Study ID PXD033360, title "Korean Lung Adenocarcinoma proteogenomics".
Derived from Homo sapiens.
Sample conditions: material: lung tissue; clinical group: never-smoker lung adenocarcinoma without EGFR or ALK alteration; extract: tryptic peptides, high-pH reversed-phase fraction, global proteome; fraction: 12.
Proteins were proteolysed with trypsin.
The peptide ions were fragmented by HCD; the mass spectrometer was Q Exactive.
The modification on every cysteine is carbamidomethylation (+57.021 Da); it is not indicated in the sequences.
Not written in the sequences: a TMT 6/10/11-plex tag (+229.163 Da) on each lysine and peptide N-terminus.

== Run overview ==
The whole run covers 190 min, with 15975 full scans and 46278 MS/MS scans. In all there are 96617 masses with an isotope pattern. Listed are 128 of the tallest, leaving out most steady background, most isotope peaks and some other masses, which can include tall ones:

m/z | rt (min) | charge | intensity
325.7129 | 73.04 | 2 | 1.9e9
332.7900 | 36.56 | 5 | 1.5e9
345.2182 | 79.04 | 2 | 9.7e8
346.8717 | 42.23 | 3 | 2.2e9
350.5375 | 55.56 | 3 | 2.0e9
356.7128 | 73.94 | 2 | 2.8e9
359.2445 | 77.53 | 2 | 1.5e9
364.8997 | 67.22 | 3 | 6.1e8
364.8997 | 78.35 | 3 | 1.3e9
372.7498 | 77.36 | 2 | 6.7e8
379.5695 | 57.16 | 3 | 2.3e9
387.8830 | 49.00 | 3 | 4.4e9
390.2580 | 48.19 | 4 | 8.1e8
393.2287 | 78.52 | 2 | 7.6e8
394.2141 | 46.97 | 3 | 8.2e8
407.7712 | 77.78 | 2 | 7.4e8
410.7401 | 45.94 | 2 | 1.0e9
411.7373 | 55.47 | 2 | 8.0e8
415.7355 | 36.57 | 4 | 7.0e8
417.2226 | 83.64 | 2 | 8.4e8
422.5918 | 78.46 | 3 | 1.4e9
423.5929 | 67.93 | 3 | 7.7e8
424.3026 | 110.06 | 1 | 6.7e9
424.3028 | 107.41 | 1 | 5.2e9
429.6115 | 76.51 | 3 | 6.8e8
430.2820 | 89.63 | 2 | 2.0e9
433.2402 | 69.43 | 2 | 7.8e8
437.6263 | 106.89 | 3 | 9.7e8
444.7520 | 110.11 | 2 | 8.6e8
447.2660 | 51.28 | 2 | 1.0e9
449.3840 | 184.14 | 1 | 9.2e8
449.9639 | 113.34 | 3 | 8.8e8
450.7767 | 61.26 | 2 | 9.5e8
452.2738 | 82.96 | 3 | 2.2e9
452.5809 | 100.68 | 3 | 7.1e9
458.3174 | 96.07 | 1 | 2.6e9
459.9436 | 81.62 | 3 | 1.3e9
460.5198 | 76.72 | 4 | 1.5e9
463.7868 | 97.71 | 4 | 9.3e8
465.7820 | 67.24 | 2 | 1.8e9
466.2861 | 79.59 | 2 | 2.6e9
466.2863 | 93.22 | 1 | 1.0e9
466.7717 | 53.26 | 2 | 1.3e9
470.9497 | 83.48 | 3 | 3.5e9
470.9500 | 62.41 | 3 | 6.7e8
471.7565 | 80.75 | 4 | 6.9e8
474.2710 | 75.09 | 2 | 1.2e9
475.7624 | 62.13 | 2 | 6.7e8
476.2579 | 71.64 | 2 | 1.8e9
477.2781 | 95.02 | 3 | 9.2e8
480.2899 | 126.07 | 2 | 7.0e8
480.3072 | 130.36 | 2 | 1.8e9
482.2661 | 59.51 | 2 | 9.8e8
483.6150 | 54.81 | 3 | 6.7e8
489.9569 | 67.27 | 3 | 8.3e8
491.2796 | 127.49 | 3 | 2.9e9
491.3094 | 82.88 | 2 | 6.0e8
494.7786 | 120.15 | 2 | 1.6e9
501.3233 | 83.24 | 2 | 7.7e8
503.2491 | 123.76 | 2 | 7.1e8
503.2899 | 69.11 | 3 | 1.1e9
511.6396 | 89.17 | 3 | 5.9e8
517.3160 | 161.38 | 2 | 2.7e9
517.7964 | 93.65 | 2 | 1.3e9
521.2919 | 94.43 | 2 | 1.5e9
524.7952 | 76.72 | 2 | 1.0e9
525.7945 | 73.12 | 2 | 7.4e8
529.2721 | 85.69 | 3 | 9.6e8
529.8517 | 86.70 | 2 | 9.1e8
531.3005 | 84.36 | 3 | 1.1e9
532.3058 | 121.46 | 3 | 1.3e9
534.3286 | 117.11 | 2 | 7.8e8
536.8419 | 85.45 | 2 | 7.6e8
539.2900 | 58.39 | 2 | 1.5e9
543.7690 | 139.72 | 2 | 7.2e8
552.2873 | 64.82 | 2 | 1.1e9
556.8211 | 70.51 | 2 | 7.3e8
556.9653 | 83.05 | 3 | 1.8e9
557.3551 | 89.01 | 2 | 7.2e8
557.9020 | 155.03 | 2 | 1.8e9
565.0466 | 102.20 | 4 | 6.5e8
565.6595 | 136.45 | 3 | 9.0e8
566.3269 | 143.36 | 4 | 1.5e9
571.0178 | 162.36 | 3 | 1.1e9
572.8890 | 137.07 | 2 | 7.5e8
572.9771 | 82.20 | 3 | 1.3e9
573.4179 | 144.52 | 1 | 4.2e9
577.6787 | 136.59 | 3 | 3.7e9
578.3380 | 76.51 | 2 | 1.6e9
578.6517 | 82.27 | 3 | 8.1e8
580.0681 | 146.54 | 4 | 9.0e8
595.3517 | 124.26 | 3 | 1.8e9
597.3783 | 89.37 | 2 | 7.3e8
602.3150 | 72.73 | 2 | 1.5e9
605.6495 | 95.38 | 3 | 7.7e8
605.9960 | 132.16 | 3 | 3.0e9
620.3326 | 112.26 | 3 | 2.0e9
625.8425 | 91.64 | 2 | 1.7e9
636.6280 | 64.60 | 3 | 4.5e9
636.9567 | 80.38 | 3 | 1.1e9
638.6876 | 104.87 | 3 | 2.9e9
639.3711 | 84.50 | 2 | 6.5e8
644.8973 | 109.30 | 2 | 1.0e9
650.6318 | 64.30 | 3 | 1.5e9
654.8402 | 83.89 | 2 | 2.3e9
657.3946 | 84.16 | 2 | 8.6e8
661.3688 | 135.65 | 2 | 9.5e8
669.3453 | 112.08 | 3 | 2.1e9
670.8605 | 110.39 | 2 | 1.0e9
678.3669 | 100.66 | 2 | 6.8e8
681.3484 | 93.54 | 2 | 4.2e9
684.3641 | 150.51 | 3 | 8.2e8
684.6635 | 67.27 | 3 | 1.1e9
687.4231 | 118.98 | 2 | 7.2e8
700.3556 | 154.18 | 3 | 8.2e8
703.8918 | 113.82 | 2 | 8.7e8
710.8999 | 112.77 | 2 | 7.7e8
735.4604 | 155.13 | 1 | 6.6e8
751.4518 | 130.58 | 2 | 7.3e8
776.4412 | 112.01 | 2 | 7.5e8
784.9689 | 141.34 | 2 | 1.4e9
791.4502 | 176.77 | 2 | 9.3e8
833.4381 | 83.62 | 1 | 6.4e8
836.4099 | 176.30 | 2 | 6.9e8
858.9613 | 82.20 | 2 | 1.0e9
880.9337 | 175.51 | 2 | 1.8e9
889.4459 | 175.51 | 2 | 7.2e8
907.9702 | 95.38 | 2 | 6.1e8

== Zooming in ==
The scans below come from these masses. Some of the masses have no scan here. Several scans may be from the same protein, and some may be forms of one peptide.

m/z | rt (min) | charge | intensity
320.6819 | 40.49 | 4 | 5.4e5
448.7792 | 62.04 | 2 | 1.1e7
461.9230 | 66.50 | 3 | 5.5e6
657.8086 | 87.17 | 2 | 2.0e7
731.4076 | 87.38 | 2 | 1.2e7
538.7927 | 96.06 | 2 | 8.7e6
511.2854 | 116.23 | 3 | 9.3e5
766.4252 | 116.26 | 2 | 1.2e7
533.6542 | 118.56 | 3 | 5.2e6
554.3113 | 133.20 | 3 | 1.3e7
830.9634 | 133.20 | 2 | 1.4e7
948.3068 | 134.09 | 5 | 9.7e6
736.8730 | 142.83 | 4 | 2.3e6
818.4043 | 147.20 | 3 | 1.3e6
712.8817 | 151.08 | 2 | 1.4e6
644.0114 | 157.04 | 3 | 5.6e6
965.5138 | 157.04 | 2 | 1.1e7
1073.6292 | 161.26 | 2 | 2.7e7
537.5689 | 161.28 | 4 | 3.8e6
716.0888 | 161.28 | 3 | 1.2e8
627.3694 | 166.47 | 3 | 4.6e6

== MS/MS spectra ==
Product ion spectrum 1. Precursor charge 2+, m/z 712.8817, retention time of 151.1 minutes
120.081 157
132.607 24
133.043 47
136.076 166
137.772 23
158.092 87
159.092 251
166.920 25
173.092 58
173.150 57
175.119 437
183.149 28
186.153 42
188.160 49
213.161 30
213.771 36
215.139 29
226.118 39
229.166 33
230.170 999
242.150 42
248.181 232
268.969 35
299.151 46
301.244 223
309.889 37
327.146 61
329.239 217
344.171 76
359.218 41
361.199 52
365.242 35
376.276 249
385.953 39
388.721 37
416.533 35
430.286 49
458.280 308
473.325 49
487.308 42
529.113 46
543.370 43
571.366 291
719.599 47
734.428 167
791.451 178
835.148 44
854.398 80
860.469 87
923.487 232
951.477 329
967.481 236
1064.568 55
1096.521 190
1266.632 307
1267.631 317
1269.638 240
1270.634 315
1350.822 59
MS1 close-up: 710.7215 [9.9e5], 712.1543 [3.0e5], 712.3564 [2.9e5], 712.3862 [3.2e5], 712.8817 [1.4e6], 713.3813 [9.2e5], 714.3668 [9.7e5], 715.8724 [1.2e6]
Fragment ions:
m/z 133.04: imm. C(cam)
m/z 136.08: imm. Y
m/z 158.09: y1-NH3
m/z 159.09: imm. W
m/z 175.12: y1
m/z 230.17: cleaved tag
m/z 301.24: a1
m/z 329.24: b1
m/z 344.17: y2-NH3
m/z 361.20: y2
m/z 430.29: a2
m/z 458.28: b2
m/z 543.37: a3
m/z 571.37: b3
m/z 734.43: b4
m/z 791.45: b5
m/z 854.40: y6
m/z 923.49: a6
m/z 951.48: b6
m/z 967.48: y7
m/z 1064.57: b7
m/z 1096.52: y8
Candidate: VELYGCLWR (confident, 99%)
Protein: Epithelial discoidin domain-containing receptor 1 (DDR1, Q08345)

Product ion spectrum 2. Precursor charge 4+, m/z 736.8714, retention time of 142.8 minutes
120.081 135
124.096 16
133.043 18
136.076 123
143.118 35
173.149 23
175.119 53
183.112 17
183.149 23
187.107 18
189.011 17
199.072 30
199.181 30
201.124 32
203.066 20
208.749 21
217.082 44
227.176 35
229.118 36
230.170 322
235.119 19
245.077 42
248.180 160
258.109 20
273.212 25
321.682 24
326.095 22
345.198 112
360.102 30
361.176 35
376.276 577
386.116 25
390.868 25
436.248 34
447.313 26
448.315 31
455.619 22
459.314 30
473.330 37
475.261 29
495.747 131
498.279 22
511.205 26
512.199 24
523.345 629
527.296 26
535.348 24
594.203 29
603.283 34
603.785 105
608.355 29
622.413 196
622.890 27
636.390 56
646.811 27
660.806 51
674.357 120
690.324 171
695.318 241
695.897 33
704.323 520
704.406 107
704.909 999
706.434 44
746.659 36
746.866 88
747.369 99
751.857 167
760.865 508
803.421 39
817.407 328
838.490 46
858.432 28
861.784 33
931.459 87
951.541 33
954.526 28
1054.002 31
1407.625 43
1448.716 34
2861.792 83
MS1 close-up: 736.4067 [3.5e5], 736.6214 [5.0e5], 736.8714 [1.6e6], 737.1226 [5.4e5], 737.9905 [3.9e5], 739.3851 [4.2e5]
Fragment ions:
m/z 120.08: imm. F
m/z 183.11: internal SL-H2O
m/z 199.07: internal SE-H2O
m/z 199.18: internal LL-CO
m/z 201.12: internal SL
m/z 203.07: internal DS
m/z 217.08: internal SE
m/z 227.18: internal LL
m/z 229.12: internal LD
m/z 230.17: cleaved tag
m/z 245.08: internal DE
m/z 360.10: internal DED
m/z 376.28: y1
m/z 495.75: b7 2+
m/z 523.35: y2
m/z 603.79: b9 2+
m/z 622.41: y3
m/z 660.81: b11 2+
m/z 695.32: b12-H2O 2+
m/z 704.32: b12 2+
m/z 751.86: b13-H2O 2+
m/z 760.87: b13 2+
m/z 817.41: b14 2+
m/z 838.49: y5
m/z 858.43: b6-NH3
m/z 931.46: b16 2+
m/z 1407.63: b12
Candidate: SSRPSMDSEGGSLLLDEDSEVFK isolated at M+1 (confident, 99%)
Protein: PDZ and LIM domain protein 2 (PDLIM2, Q96JY6)

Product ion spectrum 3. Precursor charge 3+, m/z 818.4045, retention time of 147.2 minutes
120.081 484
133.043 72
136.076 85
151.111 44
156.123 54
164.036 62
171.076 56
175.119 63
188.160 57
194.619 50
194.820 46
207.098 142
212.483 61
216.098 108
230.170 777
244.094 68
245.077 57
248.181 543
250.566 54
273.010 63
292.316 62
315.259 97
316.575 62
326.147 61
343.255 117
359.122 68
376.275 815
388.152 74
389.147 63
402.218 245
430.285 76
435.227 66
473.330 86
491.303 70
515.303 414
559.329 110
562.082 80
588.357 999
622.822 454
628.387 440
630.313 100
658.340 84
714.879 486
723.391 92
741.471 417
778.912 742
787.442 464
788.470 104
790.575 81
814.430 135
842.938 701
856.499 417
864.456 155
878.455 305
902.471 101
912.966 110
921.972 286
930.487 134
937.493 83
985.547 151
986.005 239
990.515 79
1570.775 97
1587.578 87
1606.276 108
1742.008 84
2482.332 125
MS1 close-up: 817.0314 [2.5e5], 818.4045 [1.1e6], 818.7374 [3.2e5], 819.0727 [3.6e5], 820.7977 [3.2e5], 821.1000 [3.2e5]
Fragment ions:
m/z 120.08: imm. F
m/z 207.10: y2
m/z 216.10: internal GAS
m/z 230.17: cleaved tag
m/z 315.26: a1
m/z 343.26: b1
m/z 430.29: b2
m/z 559.33: b3
m/z 622.82: b9 2+
m/z 658.34: b10 2+
m/z 714.88: b11 2+
m/z 778.91: b12 2+
m/z 787.44: b5
m/z 814.43: b13 2+
m/z 842.94: b14 2+
m/z 878.46: b15 2+
m/z 902.47: b6
m/z 912.97: b16-H2O 2+
m/z 921.97: b16 2+
m/z 986.01: b17 2+
Candidate: LSELDDRADALQAGASQFETS (confident, 99%)
Protein: Vesicle-associated membrane protein 2 (VAMP2, P63027) (or a close relative)

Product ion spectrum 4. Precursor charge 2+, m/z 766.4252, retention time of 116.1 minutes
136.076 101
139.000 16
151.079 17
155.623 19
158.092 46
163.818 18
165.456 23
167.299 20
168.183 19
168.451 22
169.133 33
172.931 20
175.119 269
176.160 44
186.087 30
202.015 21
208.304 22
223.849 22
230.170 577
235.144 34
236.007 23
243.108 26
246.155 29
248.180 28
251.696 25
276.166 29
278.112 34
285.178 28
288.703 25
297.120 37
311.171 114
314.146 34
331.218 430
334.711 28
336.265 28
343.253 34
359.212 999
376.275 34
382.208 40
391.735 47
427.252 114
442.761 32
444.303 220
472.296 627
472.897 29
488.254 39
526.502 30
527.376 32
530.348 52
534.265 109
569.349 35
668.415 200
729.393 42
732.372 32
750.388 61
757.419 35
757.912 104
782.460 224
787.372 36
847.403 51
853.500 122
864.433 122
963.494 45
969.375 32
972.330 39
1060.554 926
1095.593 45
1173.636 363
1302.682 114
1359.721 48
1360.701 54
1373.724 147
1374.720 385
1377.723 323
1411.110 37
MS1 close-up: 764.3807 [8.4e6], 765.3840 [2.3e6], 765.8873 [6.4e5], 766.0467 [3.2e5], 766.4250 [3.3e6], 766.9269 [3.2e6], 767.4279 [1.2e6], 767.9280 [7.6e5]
Fragment ions:
m/z 136.08: imm. Y
m/z 158.09: y1-NH3
m/z 175.12: y1
m/z 186.09: internal NA
m/z 230.17: cleaved tag
m/z 243.11: internal QN
m/z 278.11: internal NY
m/z 311.17: internal PVN
m/z 314.15: internal NAQ
m/z 331.22: a1
m/z 359.21: b1
m/z 382.21: internal PVNA
m/z 444.30: a2
m/z 472.30: b2
m/z 534.27: y4-NH3
m/z 569.35: b3
m/z 668.42: b4
m/z 750.39: y6
m/z 757.42: parent-H2O 2+
m/z 757.91: parent-NH3 2+
m/z 782.46: b5
m/z 847.40: y7-NH3
m/z 853.50: b6
m/z 864.43: y7
m/z 963.49: y8
m/z 1060.55: y9
m/z 1095.59: b8
m/z 1173.64: y10
Candidate: ELPVNAQNYVR (confident, 99%)
Protein: Adenylosuccinate synthetase isozyme 2 (ADSS2, P30520)

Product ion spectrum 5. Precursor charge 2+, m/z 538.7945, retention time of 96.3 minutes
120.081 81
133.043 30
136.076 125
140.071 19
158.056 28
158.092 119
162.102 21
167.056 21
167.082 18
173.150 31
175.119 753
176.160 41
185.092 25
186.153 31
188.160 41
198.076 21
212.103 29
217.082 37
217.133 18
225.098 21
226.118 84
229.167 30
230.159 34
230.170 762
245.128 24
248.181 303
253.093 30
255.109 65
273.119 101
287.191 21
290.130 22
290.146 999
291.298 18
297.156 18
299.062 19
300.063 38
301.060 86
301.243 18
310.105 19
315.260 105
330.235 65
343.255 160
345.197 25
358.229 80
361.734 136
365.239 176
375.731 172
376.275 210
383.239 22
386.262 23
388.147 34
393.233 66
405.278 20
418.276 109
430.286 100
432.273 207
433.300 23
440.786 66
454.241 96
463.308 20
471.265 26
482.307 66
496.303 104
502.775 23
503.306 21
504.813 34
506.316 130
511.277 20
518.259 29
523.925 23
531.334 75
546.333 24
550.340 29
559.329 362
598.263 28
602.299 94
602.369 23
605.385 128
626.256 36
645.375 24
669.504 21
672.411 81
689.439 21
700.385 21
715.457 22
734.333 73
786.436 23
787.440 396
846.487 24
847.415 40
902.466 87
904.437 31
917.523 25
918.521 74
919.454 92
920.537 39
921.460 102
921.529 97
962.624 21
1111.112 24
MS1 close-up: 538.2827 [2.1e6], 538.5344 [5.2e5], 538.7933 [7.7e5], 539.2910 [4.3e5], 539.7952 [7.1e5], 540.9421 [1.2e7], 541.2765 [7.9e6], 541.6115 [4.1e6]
Relative to scan 3, the neutral mass is about 1376.62 Da lighter. Shared peaks include that scan's b1, b2, b3, b5 and b6.
Fragment ions:
m/z 158.09: y1-NH3
m/z 175.12: y1
m/z 230.17: cleaved tag
m/z 273.12: y2-NH3
m/z 290.15: y2
m/z 315.26: a1
m/z 343.26: b1
m/z 388.15: y3-NH3
m/z 430.29: b2
m/z 518.26: y4
m/z 531.33: a3
m/z 559.33: b3
m/z 672.41: b4
m/z 734.33: y6
m/z 787.44: b5
m/z 902.47: b6
Candidate: LSELDDR (confident, 98%)
Protein: Vesicle-associated membrane protein 2 (VAMP2, P63027) (or a close relative)

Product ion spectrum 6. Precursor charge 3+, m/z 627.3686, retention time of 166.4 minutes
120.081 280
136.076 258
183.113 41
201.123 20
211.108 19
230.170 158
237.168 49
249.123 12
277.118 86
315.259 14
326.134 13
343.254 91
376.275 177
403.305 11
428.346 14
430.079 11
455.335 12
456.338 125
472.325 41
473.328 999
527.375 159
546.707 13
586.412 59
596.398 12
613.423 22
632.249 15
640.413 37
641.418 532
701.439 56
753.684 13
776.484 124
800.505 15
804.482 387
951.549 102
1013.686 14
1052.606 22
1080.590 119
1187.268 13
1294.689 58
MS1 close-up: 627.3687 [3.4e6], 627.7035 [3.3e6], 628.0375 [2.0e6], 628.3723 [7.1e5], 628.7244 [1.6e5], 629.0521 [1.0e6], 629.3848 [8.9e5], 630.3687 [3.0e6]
Fragment ions:
m/z 120.08: imm. F
m/z 136.08: imm. Y
m/z 230.17: cleaved tag
m/z 237.17: y2 2+
m/z 249.12: internal FE-CO
m/z 277.12: internal FE
m/z 315.26: a1
m/z 343.25: b1
m/z 376.28: y1
m/z 428.35: a2
m/z 456.34: b2
m/z 473.33: y2
m/z 527.38: b3
m/z 586.41: y3
m/z 613.42: a4
m/z 641.42: b4
m/z 701.44: y4
m/z 776.48: a5
m/z 800.51: y5
m/z 804.48: b5
m/z 951.55: b6
m/z 1080.59: b7
m/z 1294.69: b9
Candidate: LLANYFEVDIPK (confident, 99%)
Protein: Protein argonaute-1 (AGO1, Q9UL18)

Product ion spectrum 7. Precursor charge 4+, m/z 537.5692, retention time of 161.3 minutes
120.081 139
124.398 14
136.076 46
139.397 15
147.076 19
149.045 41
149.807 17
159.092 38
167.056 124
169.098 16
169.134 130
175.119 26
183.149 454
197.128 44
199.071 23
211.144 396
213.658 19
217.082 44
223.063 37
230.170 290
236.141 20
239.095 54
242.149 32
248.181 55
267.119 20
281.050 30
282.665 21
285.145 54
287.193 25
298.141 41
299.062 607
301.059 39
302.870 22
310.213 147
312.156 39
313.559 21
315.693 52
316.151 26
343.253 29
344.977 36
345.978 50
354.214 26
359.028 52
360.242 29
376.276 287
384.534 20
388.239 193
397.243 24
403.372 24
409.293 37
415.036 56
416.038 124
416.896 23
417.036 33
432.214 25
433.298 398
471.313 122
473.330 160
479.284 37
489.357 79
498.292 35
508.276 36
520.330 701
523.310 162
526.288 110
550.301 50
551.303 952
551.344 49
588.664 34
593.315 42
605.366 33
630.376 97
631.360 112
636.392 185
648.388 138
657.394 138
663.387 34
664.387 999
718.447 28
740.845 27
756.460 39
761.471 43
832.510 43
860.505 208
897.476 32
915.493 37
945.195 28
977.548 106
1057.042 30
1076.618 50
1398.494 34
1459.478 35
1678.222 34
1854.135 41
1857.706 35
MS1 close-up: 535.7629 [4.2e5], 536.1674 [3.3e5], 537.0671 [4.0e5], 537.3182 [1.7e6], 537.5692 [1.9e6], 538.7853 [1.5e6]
Fragment ions:
m/z 136.08: imm. Y
m/z 169.13: internal PV-CO
m/z 183.15: internal IP-CO
m/z 197.13: internal PV
m/z 199.07: internal SE-H2O
m/z 211.14: internal IP
m/z 217.08: internal SE
m/z 230.17: cleaved tag
m/z 242.15: internal LQ
m/z 287.19: b1
m/z 298.14: internal VSE-H2O
m/z 310.21: internal IPV
m/z 315.69: y4-H2O 2+
m/z 316.15: internal VSE
m/z 360.24: a2
m/z 376.28: y1
m/z 388.24: b2
m/z 397.24: internal PIVS
m/z 433.30: y2
m/z 520.33: y3
m/z 523.31: a3
m/z 526.29: internal PIVSE
m/z 551.30: b3
m/z 630.38: y4-H2O
m/z 631.36: y4-NH3
m/z 636.39: a4
m/z 648.39: y4
m/z 664.39: b4
m/z 761.47: y5
m/z 832.51: a6
m/z 860.51: b6
m/z 977.55: y7
m/z 1076.62: y8
Candidate: GTYIPVPIVSELQSGK isolated at M+1 (confident, 99%)
Protein: Coagulation factor XIII A chain (F13A1, P00488)

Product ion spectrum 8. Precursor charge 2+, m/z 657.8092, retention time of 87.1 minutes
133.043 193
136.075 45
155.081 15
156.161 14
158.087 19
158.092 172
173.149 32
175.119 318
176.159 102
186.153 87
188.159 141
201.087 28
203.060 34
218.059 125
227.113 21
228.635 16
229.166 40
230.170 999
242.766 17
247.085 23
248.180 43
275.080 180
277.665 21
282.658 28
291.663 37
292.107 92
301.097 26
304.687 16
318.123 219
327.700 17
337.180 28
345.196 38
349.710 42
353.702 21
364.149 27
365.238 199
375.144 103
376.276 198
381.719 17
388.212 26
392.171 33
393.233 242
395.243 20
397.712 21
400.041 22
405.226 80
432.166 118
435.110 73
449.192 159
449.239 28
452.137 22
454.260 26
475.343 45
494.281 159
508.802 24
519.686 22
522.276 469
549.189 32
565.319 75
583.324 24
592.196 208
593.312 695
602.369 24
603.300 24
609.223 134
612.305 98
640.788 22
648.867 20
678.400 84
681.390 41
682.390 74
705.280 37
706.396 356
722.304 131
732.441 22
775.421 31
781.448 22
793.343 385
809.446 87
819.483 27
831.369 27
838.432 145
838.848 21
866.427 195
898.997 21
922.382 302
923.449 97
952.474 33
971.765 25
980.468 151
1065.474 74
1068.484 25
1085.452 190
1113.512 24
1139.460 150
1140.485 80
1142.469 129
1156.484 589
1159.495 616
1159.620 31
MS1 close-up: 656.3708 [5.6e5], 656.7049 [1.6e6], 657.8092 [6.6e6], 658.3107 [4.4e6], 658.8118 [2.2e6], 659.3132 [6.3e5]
Fragment ions:
m/z 133.04: imm. C(cam)
m/z 136.08: imm. Y
m/z 158.09: y1-NH3
m/z 175.12: y1
m/z 201.09: internal EA
m/z 218.06: internal CG
m/z 230.17: cleaved tag
m/z 275.08: internal CGG
m/z 318.12: y2-NH3
m/z 365.24: a1
m/z 375.14: y3-NH3
m/z 392.17: y3
m/z 393.23: b1
m/z 432.17: y4-NH3
m/z 435.11: internal CGGC
m/z 449.19: y4
m/z 494.28: a2
m/z 522.28: b2
m/z 565.32: a3
m/z 592.20: y5-NH3
m/z 593.31: b3
m/z 609.22: y5
m/z 678.40: a4
m/z 705.28: y6-NH3
m/z 706.40: b4
m/z 722.30: y6
m/z 793.34: y7
m/z 838.43: a5
m/z 866.43: b5
m/z 922.38: y8
m/z 923.45: b6
m/z 952.47: a7
m/z 980.47: b7
Candidate: YEALCGGCR (confident, 99%)
Protein: Gamma-interferon-inducible lysosomal thiol reductase (IFI30, P13284)

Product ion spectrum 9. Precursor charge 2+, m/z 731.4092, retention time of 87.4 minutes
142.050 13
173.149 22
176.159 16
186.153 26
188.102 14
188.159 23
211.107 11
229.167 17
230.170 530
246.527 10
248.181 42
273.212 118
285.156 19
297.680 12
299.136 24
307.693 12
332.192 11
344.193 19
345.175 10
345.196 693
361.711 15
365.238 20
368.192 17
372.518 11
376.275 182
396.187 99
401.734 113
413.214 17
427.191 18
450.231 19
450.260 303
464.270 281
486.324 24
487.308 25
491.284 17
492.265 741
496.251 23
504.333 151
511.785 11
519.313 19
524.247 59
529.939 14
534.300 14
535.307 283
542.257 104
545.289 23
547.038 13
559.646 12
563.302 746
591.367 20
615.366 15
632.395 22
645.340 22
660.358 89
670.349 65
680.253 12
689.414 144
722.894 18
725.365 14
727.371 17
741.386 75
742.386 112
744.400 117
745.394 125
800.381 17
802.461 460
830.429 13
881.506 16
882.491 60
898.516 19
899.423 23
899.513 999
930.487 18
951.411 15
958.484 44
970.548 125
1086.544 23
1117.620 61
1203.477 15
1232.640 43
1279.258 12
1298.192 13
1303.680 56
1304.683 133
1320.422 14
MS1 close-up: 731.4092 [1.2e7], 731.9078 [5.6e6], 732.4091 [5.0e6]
Fragment ions: none
Candidate: unknown

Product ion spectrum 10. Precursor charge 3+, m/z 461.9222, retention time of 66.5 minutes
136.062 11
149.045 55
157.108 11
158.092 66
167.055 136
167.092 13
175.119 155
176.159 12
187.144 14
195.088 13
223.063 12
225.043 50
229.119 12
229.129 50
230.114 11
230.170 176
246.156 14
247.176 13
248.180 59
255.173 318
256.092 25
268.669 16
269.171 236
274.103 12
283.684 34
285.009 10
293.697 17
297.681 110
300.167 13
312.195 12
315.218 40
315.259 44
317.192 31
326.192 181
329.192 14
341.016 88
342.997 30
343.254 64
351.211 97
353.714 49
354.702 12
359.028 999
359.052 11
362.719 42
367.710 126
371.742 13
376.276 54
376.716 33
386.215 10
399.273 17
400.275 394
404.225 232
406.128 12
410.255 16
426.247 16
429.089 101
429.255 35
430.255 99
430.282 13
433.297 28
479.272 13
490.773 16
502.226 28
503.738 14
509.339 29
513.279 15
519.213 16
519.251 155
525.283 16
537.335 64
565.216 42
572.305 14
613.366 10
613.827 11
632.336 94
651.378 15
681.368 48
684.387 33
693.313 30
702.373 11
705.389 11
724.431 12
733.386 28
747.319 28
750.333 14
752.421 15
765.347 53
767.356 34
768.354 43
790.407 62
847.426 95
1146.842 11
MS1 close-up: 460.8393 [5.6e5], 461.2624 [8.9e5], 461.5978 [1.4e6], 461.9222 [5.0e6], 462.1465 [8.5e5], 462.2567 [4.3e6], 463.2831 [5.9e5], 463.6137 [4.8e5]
Fragment ions:
m/z 157.11: y1-H2O
m/z 158.09: y1-NH3
m/z 167.09: internal GH-CO
m/z 175.12: y1
m/z 195.09: internal GH
m/z 229.12: internal LD
m/z 229.13: y2-NH3
m/z 230.11: internal SAA
m/z 230.17: cleaved tag
m/z 246.16: y2
m/z 256.09: internal DSA-H2O
m/z 269.17: b3 2+
m/z 274.10: internal DSA
m/z 297.68: b4 2+
m/z 300.17: y3-NH3
m/z 315.26: a1
m/z 317.19: y3
m/z 326.19: b5 2+
m/z 343.25: b1
m/z 367.71: b6-H2O 2+
m/z 376.72: b6 2+
m/z 386.22: y4-H2O
m/z 400.28: b2
m/z 404.23: y4
m/z 490.77: b8 2+
m/z 502.23: y5-NH3
m/z 509.34: a3
m/z 519.25: y5
m/z 525.28: b9-H2O 2+
m/z 537.34: b3
m/z 632.34: y6
m/z 651.38: b5
m/z 724.43: a6
m/z 733.39: y7
m/z 752.42: b6
m/z 790.41: y8
m/z 847.43: y9
Candidate: IGHGGTLDSAAR (confident, 99%)
Protein: Pseudouridylate synthase TRUB1 (TRUB1, Q8WWH5)

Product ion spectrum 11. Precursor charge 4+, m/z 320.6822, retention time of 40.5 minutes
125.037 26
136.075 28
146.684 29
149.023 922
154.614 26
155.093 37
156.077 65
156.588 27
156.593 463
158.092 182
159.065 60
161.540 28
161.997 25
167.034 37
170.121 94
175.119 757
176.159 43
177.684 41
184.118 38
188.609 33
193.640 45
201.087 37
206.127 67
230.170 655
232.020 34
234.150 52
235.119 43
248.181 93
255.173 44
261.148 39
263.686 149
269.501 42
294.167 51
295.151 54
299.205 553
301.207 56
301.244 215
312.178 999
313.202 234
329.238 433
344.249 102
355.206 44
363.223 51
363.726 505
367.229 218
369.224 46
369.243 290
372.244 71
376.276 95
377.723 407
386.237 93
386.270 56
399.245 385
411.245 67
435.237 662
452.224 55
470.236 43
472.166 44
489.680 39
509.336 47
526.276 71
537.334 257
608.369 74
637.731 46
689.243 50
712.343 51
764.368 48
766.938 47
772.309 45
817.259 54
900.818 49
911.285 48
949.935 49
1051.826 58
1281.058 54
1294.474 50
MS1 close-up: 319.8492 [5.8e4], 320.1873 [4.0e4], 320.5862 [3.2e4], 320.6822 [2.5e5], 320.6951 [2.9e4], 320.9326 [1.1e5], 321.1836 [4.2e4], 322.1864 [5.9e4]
Fragment ions:
m/z 156.59: y2 2+
m/z 158.09: y1-NH3
m/z 175.12: y1
m/z 193.64: b1 2+
m/z 206.13: y3 2+
m/z 230.17: cleaved tag
m/z 294.17: y2-H2O
m/z 295.15: y2-NH3
m/z 312.18: y2
m/z 313.20: b4 2+
m/z 377.72: b5 2+
m/z 386.27: b1
m/z 411.25: y3
m/z 435.24: b6 2+
m/z 526.28: y4
m/z 537.33: b3-NH3
m/z 608.37: b4-NH3
Candidate: RPAAEDVHR (confident, 99%)
Protein: Serine/threonine-protein kinase LMTK2 (LMTK2, Q8IWU2)

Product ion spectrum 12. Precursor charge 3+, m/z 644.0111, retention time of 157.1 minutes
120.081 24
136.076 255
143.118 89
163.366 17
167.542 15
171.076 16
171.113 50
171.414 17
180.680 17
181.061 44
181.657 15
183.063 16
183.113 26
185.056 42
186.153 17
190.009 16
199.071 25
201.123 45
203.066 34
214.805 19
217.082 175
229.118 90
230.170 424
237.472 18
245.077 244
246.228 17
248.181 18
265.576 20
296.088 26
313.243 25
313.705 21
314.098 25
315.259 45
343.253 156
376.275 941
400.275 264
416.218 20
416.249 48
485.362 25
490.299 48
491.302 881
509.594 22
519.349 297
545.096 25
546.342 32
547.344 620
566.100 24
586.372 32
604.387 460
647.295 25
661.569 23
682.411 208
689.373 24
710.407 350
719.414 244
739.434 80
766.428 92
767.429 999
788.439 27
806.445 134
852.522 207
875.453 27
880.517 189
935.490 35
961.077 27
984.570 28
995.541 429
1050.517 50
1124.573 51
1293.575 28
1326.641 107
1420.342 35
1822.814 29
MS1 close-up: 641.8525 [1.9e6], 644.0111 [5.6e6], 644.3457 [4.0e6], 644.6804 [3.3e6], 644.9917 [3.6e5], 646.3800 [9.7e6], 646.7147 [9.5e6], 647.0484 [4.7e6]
Fragment ions:
m/z 120.08: imm. F
m/z 136.08: imm. Y
m/z 143.12: internal GL-CO
m/z 171.11: internal GL
m/z 185.06: internal SD-H2O
m/z 199.07: internal ES-H2O
m/z 201.12: internal LD-CO
m/z 203.07: internal SD
m/z 217.08: internal ES
m/z 229.12: internal LD
m/z 230.17: cleaved tag
m/z 245.08: internal DE
m/z 315.26: a1
m/z 343.25: b1
m/z 376.28: y1
m/z 400.28: b2
m/z 491.30: y2
m/z 519.35: a3
m/z 547.34: b3
m/z 586.37: y3-H2O
m/z 604.39: y3
m/z 682.41: a4
m/z 710.41: b4
m/z 719.41: y4
m/z 739.43: a5
m/z 767.43: b5
m/z 788.44: y5-H2O
m/z 806.45: y5
m/z 852.52: a6
m/z 880.52: b6
m/z 935.49: y6
m/z 995.54: b7
m/z 1050.52: y7
m/z 1124.57: b8
m/z 1326.64: b10
Candidate: LGFYGLDESDLDK (confident, 99%)
Protein: 2-oxoglutarate dehydrogenase complex component E1 (OGDH, Q02218)

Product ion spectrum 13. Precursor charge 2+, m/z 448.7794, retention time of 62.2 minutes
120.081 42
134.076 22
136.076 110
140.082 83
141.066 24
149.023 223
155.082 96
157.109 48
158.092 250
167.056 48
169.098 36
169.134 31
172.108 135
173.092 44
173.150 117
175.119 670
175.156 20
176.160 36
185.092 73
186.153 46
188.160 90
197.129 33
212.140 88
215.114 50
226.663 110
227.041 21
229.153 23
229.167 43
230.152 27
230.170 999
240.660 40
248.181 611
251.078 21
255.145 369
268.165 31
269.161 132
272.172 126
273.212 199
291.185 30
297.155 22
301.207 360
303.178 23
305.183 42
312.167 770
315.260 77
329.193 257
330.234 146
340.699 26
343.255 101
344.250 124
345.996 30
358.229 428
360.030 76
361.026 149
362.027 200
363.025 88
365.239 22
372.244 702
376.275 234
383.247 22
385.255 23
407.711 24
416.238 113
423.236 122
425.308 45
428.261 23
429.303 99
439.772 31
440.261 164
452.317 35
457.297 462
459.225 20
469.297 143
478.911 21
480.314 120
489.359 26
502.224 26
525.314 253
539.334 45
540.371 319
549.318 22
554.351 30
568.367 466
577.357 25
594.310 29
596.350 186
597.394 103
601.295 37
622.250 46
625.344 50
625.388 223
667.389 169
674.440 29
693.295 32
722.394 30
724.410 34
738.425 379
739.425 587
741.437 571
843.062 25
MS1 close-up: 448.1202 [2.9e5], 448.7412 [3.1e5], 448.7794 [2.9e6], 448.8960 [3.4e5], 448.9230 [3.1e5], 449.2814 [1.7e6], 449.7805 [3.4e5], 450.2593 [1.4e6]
Fragment ions:
m/z 157.11: y1-H2O
m/z 158.09: y1-NH3
m/z 175.12: y1
m/z 215.11: y2-NH3
m/z 230.17: cleaved tag
m/z 268.17: internal APV
m/z 273.21: a1
m/z 301.21: b1
m/z 312.17: y3-NH3
m/z 329.19: y3
m/z 344.25: a2
m/z 372.24: b2
m/z 428.26: y4
m/z 439.77: parent-H2O 2+
m/z 440.26: parent-NH3 2+
m/z 469.30: b3
m/z 525.31: y5
m/z 540.37: a4
m/z 568.37: b4
m/z 596.35: y6
Candidate: AAPVPGR (fairly confident, 95%)
Protein: Bcl-2-related ovarian killer protein (BOK, Q9UMX3)

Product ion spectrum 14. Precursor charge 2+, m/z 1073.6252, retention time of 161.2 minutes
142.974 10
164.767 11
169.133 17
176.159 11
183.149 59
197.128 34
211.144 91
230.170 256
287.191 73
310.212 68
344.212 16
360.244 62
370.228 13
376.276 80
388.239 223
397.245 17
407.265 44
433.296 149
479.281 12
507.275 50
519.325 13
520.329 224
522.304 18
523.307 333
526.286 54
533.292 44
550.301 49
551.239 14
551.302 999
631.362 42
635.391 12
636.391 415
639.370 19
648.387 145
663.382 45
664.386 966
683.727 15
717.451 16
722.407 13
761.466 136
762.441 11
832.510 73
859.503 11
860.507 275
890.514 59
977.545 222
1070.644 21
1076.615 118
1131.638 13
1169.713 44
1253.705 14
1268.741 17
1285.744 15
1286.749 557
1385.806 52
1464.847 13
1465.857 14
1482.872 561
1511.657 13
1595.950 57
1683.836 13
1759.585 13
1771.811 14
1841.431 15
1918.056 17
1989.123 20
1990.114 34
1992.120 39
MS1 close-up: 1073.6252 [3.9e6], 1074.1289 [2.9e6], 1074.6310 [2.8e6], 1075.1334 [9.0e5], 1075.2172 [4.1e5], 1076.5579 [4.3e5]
Fragment ions:
m/z 169.13: internal PV-CO
m/z 183.15: internal IP-CO
m/z 197.13: internal PV
m/z 211.14: internal IP
m/z 230.17: cleaved tag
m/z 287.19: b1
m/z 310.21: internal IPV
m/z 360.24: a2
m/z 370.23: b2-H2O
m/z 376.28: y1
m/z 388.24: b2
m/z 397.25: internal PIVS
m/z 407.27: internal IPVP
m/z 433.30: y2
m/z 520.33: y3
m/z 523.31: a3
m/z 526.29: internal PIVSE
m/z 533.29: b3-H2O
m/z 551.30: b3
m/z 631.36: y4-NH3
m/z 636.39: a4
m/z 639.37: internal PIVSEL
m/z 648.39: y4
m/z 664.39: b4
m/z 761.47: y5
m/z 832.51: a6
m/z 860.51: b6
m/z 890.51: y6
m/z 977.55: y7
m/z 1070.64: b8
m/z 1076.62: y8
m/z 1169.71: b9
m/z 1268.74: y10-H2O
m/z 1286.75: y10
m/z 1465.86: y12-NH3
m/z 1482.87: y12
m/z 1595.95: y13
Candidate: GTYIPVPIVSELQSGK (confident, 99%)
Protein: Coagulation factor XIII A chain (F13A1, P00488)

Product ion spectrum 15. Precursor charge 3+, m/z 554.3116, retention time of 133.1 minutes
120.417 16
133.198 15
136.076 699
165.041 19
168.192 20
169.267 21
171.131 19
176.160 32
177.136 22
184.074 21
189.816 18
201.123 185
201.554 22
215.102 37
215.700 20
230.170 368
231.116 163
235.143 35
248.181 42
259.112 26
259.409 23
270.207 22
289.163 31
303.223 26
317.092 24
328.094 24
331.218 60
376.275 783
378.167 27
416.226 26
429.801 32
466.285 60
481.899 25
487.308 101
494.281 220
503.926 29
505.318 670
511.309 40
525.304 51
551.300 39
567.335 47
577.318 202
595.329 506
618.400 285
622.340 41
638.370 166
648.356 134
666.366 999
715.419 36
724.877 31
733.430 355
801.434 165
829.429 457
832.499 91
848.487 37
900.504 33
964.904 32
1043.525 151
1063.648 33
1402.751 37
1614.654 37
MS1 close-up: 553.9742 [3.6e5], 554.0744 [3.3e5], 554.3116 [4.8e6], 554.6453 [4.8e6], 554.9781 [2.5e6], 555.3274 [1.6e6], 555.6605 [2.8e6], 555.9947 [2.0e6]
Fragment ions:
m/z 136.08: imm. Y
m/z 215.10: internal VD
m/z 230.17: cleaved tag
m/z 303.22: a1
m/z 331.22: b1
m/z 376.28: y1
m/z 378.17: internal YVD
m/z 466.29: a2
m/z 487.31: y2-H2O
m/z 494.28: b2
m/z 505.32: y2
m/z 567.34: a3
m/z 577.32: b3-H2O
m/z 595.33: b3
m/z 618.40: y3
m/z 638.37: a4
m/z 648.36: b4-H2O
m/z 666.37: b4
m/z 715.42: y4-H2O
m/z 733.43: y4
m/z 801.43: a5
m/z 829.43: b5
m/z 832.50: y5
m/z 1043.53: b7
Candidate: TYTAYVDLEK (confident, 99%)
Protein: Tyrosine--tRNA ligase, cytoplasmic (YARS1, P54577)

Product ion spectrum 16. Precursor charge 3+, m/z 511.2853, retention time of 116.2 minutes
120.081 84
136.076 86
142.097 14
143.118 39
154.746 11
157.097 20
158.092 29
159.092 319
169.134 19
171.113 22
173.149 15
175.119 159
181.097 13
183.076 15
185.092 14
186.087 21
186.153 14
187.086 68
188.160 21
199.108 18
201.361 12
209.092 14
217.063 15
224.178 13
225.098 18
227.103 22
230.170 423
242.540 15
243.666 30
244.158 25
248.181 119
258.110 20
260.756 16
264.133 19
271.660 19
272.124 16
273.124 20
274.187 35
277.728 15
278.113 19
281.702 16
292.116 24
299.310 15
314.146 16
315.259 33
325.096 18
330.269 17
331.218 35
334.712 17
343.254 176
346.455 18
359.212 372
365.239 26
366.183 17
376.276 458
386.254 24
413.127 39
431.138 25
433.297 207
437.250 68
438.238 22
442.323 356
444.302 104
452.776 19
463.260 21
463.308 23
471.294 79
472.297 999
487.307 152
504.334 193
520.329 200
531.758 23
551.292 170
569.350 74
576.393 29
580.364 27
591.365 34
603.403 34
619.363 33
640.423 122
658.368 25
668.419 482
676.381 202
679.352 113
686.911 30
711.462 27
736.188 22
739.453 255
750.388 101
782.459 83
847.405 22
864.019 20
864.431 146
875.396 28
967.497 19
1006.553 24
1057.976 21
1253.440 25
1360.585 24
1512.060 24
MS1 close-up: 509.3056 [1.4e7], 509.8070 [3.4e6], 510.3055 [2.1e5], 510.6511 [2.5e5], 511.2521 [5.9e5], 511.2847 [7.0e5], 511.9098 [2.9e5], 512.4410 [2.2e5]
Same neutral mass as scan 4, in a different charge state and at about the same time. Shared peaks include scan 4's b1, b2, b3, b4, b5, y1, y6 and y7.
Fragment ions:
m/z 136.08: imm. Y
m/z 158.09: y1-NH3
m/z 175.12: y1
m/z 230.17: cleaved tag
m/z 274.19: y2
m/z 314.15: internal NAQ
m/z 331.22: a1
m/z 359.21: b1
m/z 437.25: y3
m/z 444.30: a2
m/z 472.30: b2
m/z 551.29: y4
m/z 569.35: b3
m/z 640.42: a4
m/z 668.42: b4
m/z 679.35: y5
m/z 750.39: y6
m/z 782.46: b5
m/z 847.41: y7-NH3
m/z 864.43: y7
Candidate: ELPVNAQNYVR (confident, 99%)
Protein: Adenylosuccinate synthetase isozyme 2 (ADSS2, P30520)

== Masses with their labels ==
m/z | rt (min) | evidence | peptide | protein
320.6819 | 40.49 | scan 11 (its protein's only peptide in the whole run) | RPAAEDVHR | LMTK2 (rests on one peptide)
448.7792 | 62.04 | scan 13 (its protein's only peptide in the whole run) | AAPVPGR | BOK (rests on one peptide)
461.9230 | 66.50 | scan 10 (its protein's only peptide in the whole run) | IGHGGTLDSAAR | TRUB1 (rests on one peptide)
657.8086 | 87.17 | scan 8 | YEALCGGCR | IFI30
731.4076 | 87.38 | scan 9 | unknown | -
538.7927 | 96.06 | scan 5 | LSELDDR | VAMP2 (or a close relative)
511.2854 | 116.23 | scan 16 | ELPVNAQNYVR | ADSS2
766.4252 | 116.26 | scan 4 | ELPVNAQNYVR | ADSS2
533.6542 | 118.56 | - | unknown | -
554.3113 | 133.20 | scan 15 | TYTAYVDLEK | YARS1
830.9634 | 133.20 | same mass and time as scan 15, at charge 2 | TYTAYVDLEK | YARS1
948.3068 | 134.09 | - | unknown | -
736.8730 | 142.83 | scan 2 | SSRPSMDSEGGSLLLDEDSEVFK isolated at M+1 | PDLIM2
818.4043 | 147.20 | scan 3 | LSELDDRADALQAGASQFETS | VAMP2 (or a close relative)
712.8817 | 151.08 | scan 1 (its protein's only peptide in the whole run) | VELYGCLWR | DDR1 (rests on one peptide)
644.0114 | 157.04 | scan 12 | LGFYGLDESDLDK | OGDH
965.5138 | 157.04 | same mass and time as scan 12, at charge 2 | LGFYGLDESDLDK | OGDH
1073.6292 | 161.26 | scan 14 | GTYIPVPIVSELQSGK | F13A1
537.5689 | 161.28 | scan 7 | GTYIPVPIVSELQSGK isolated at M+1 | F13A1
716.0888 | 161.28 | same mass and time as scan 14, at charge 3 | GTYIPVPIVSELQSGK | F13A1
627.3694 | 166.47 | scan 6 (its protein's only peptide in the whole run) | LLANYFEVDIPK | AGO1 (rests on one peptide)

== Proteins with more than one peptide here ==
- Scans 3 and 5: 2 peptides of Vesicle-associated membrane protein 2 (VAMP2, P63027). These scans cover residues 60-80 of its 116 residues. Each could also come from a close relative.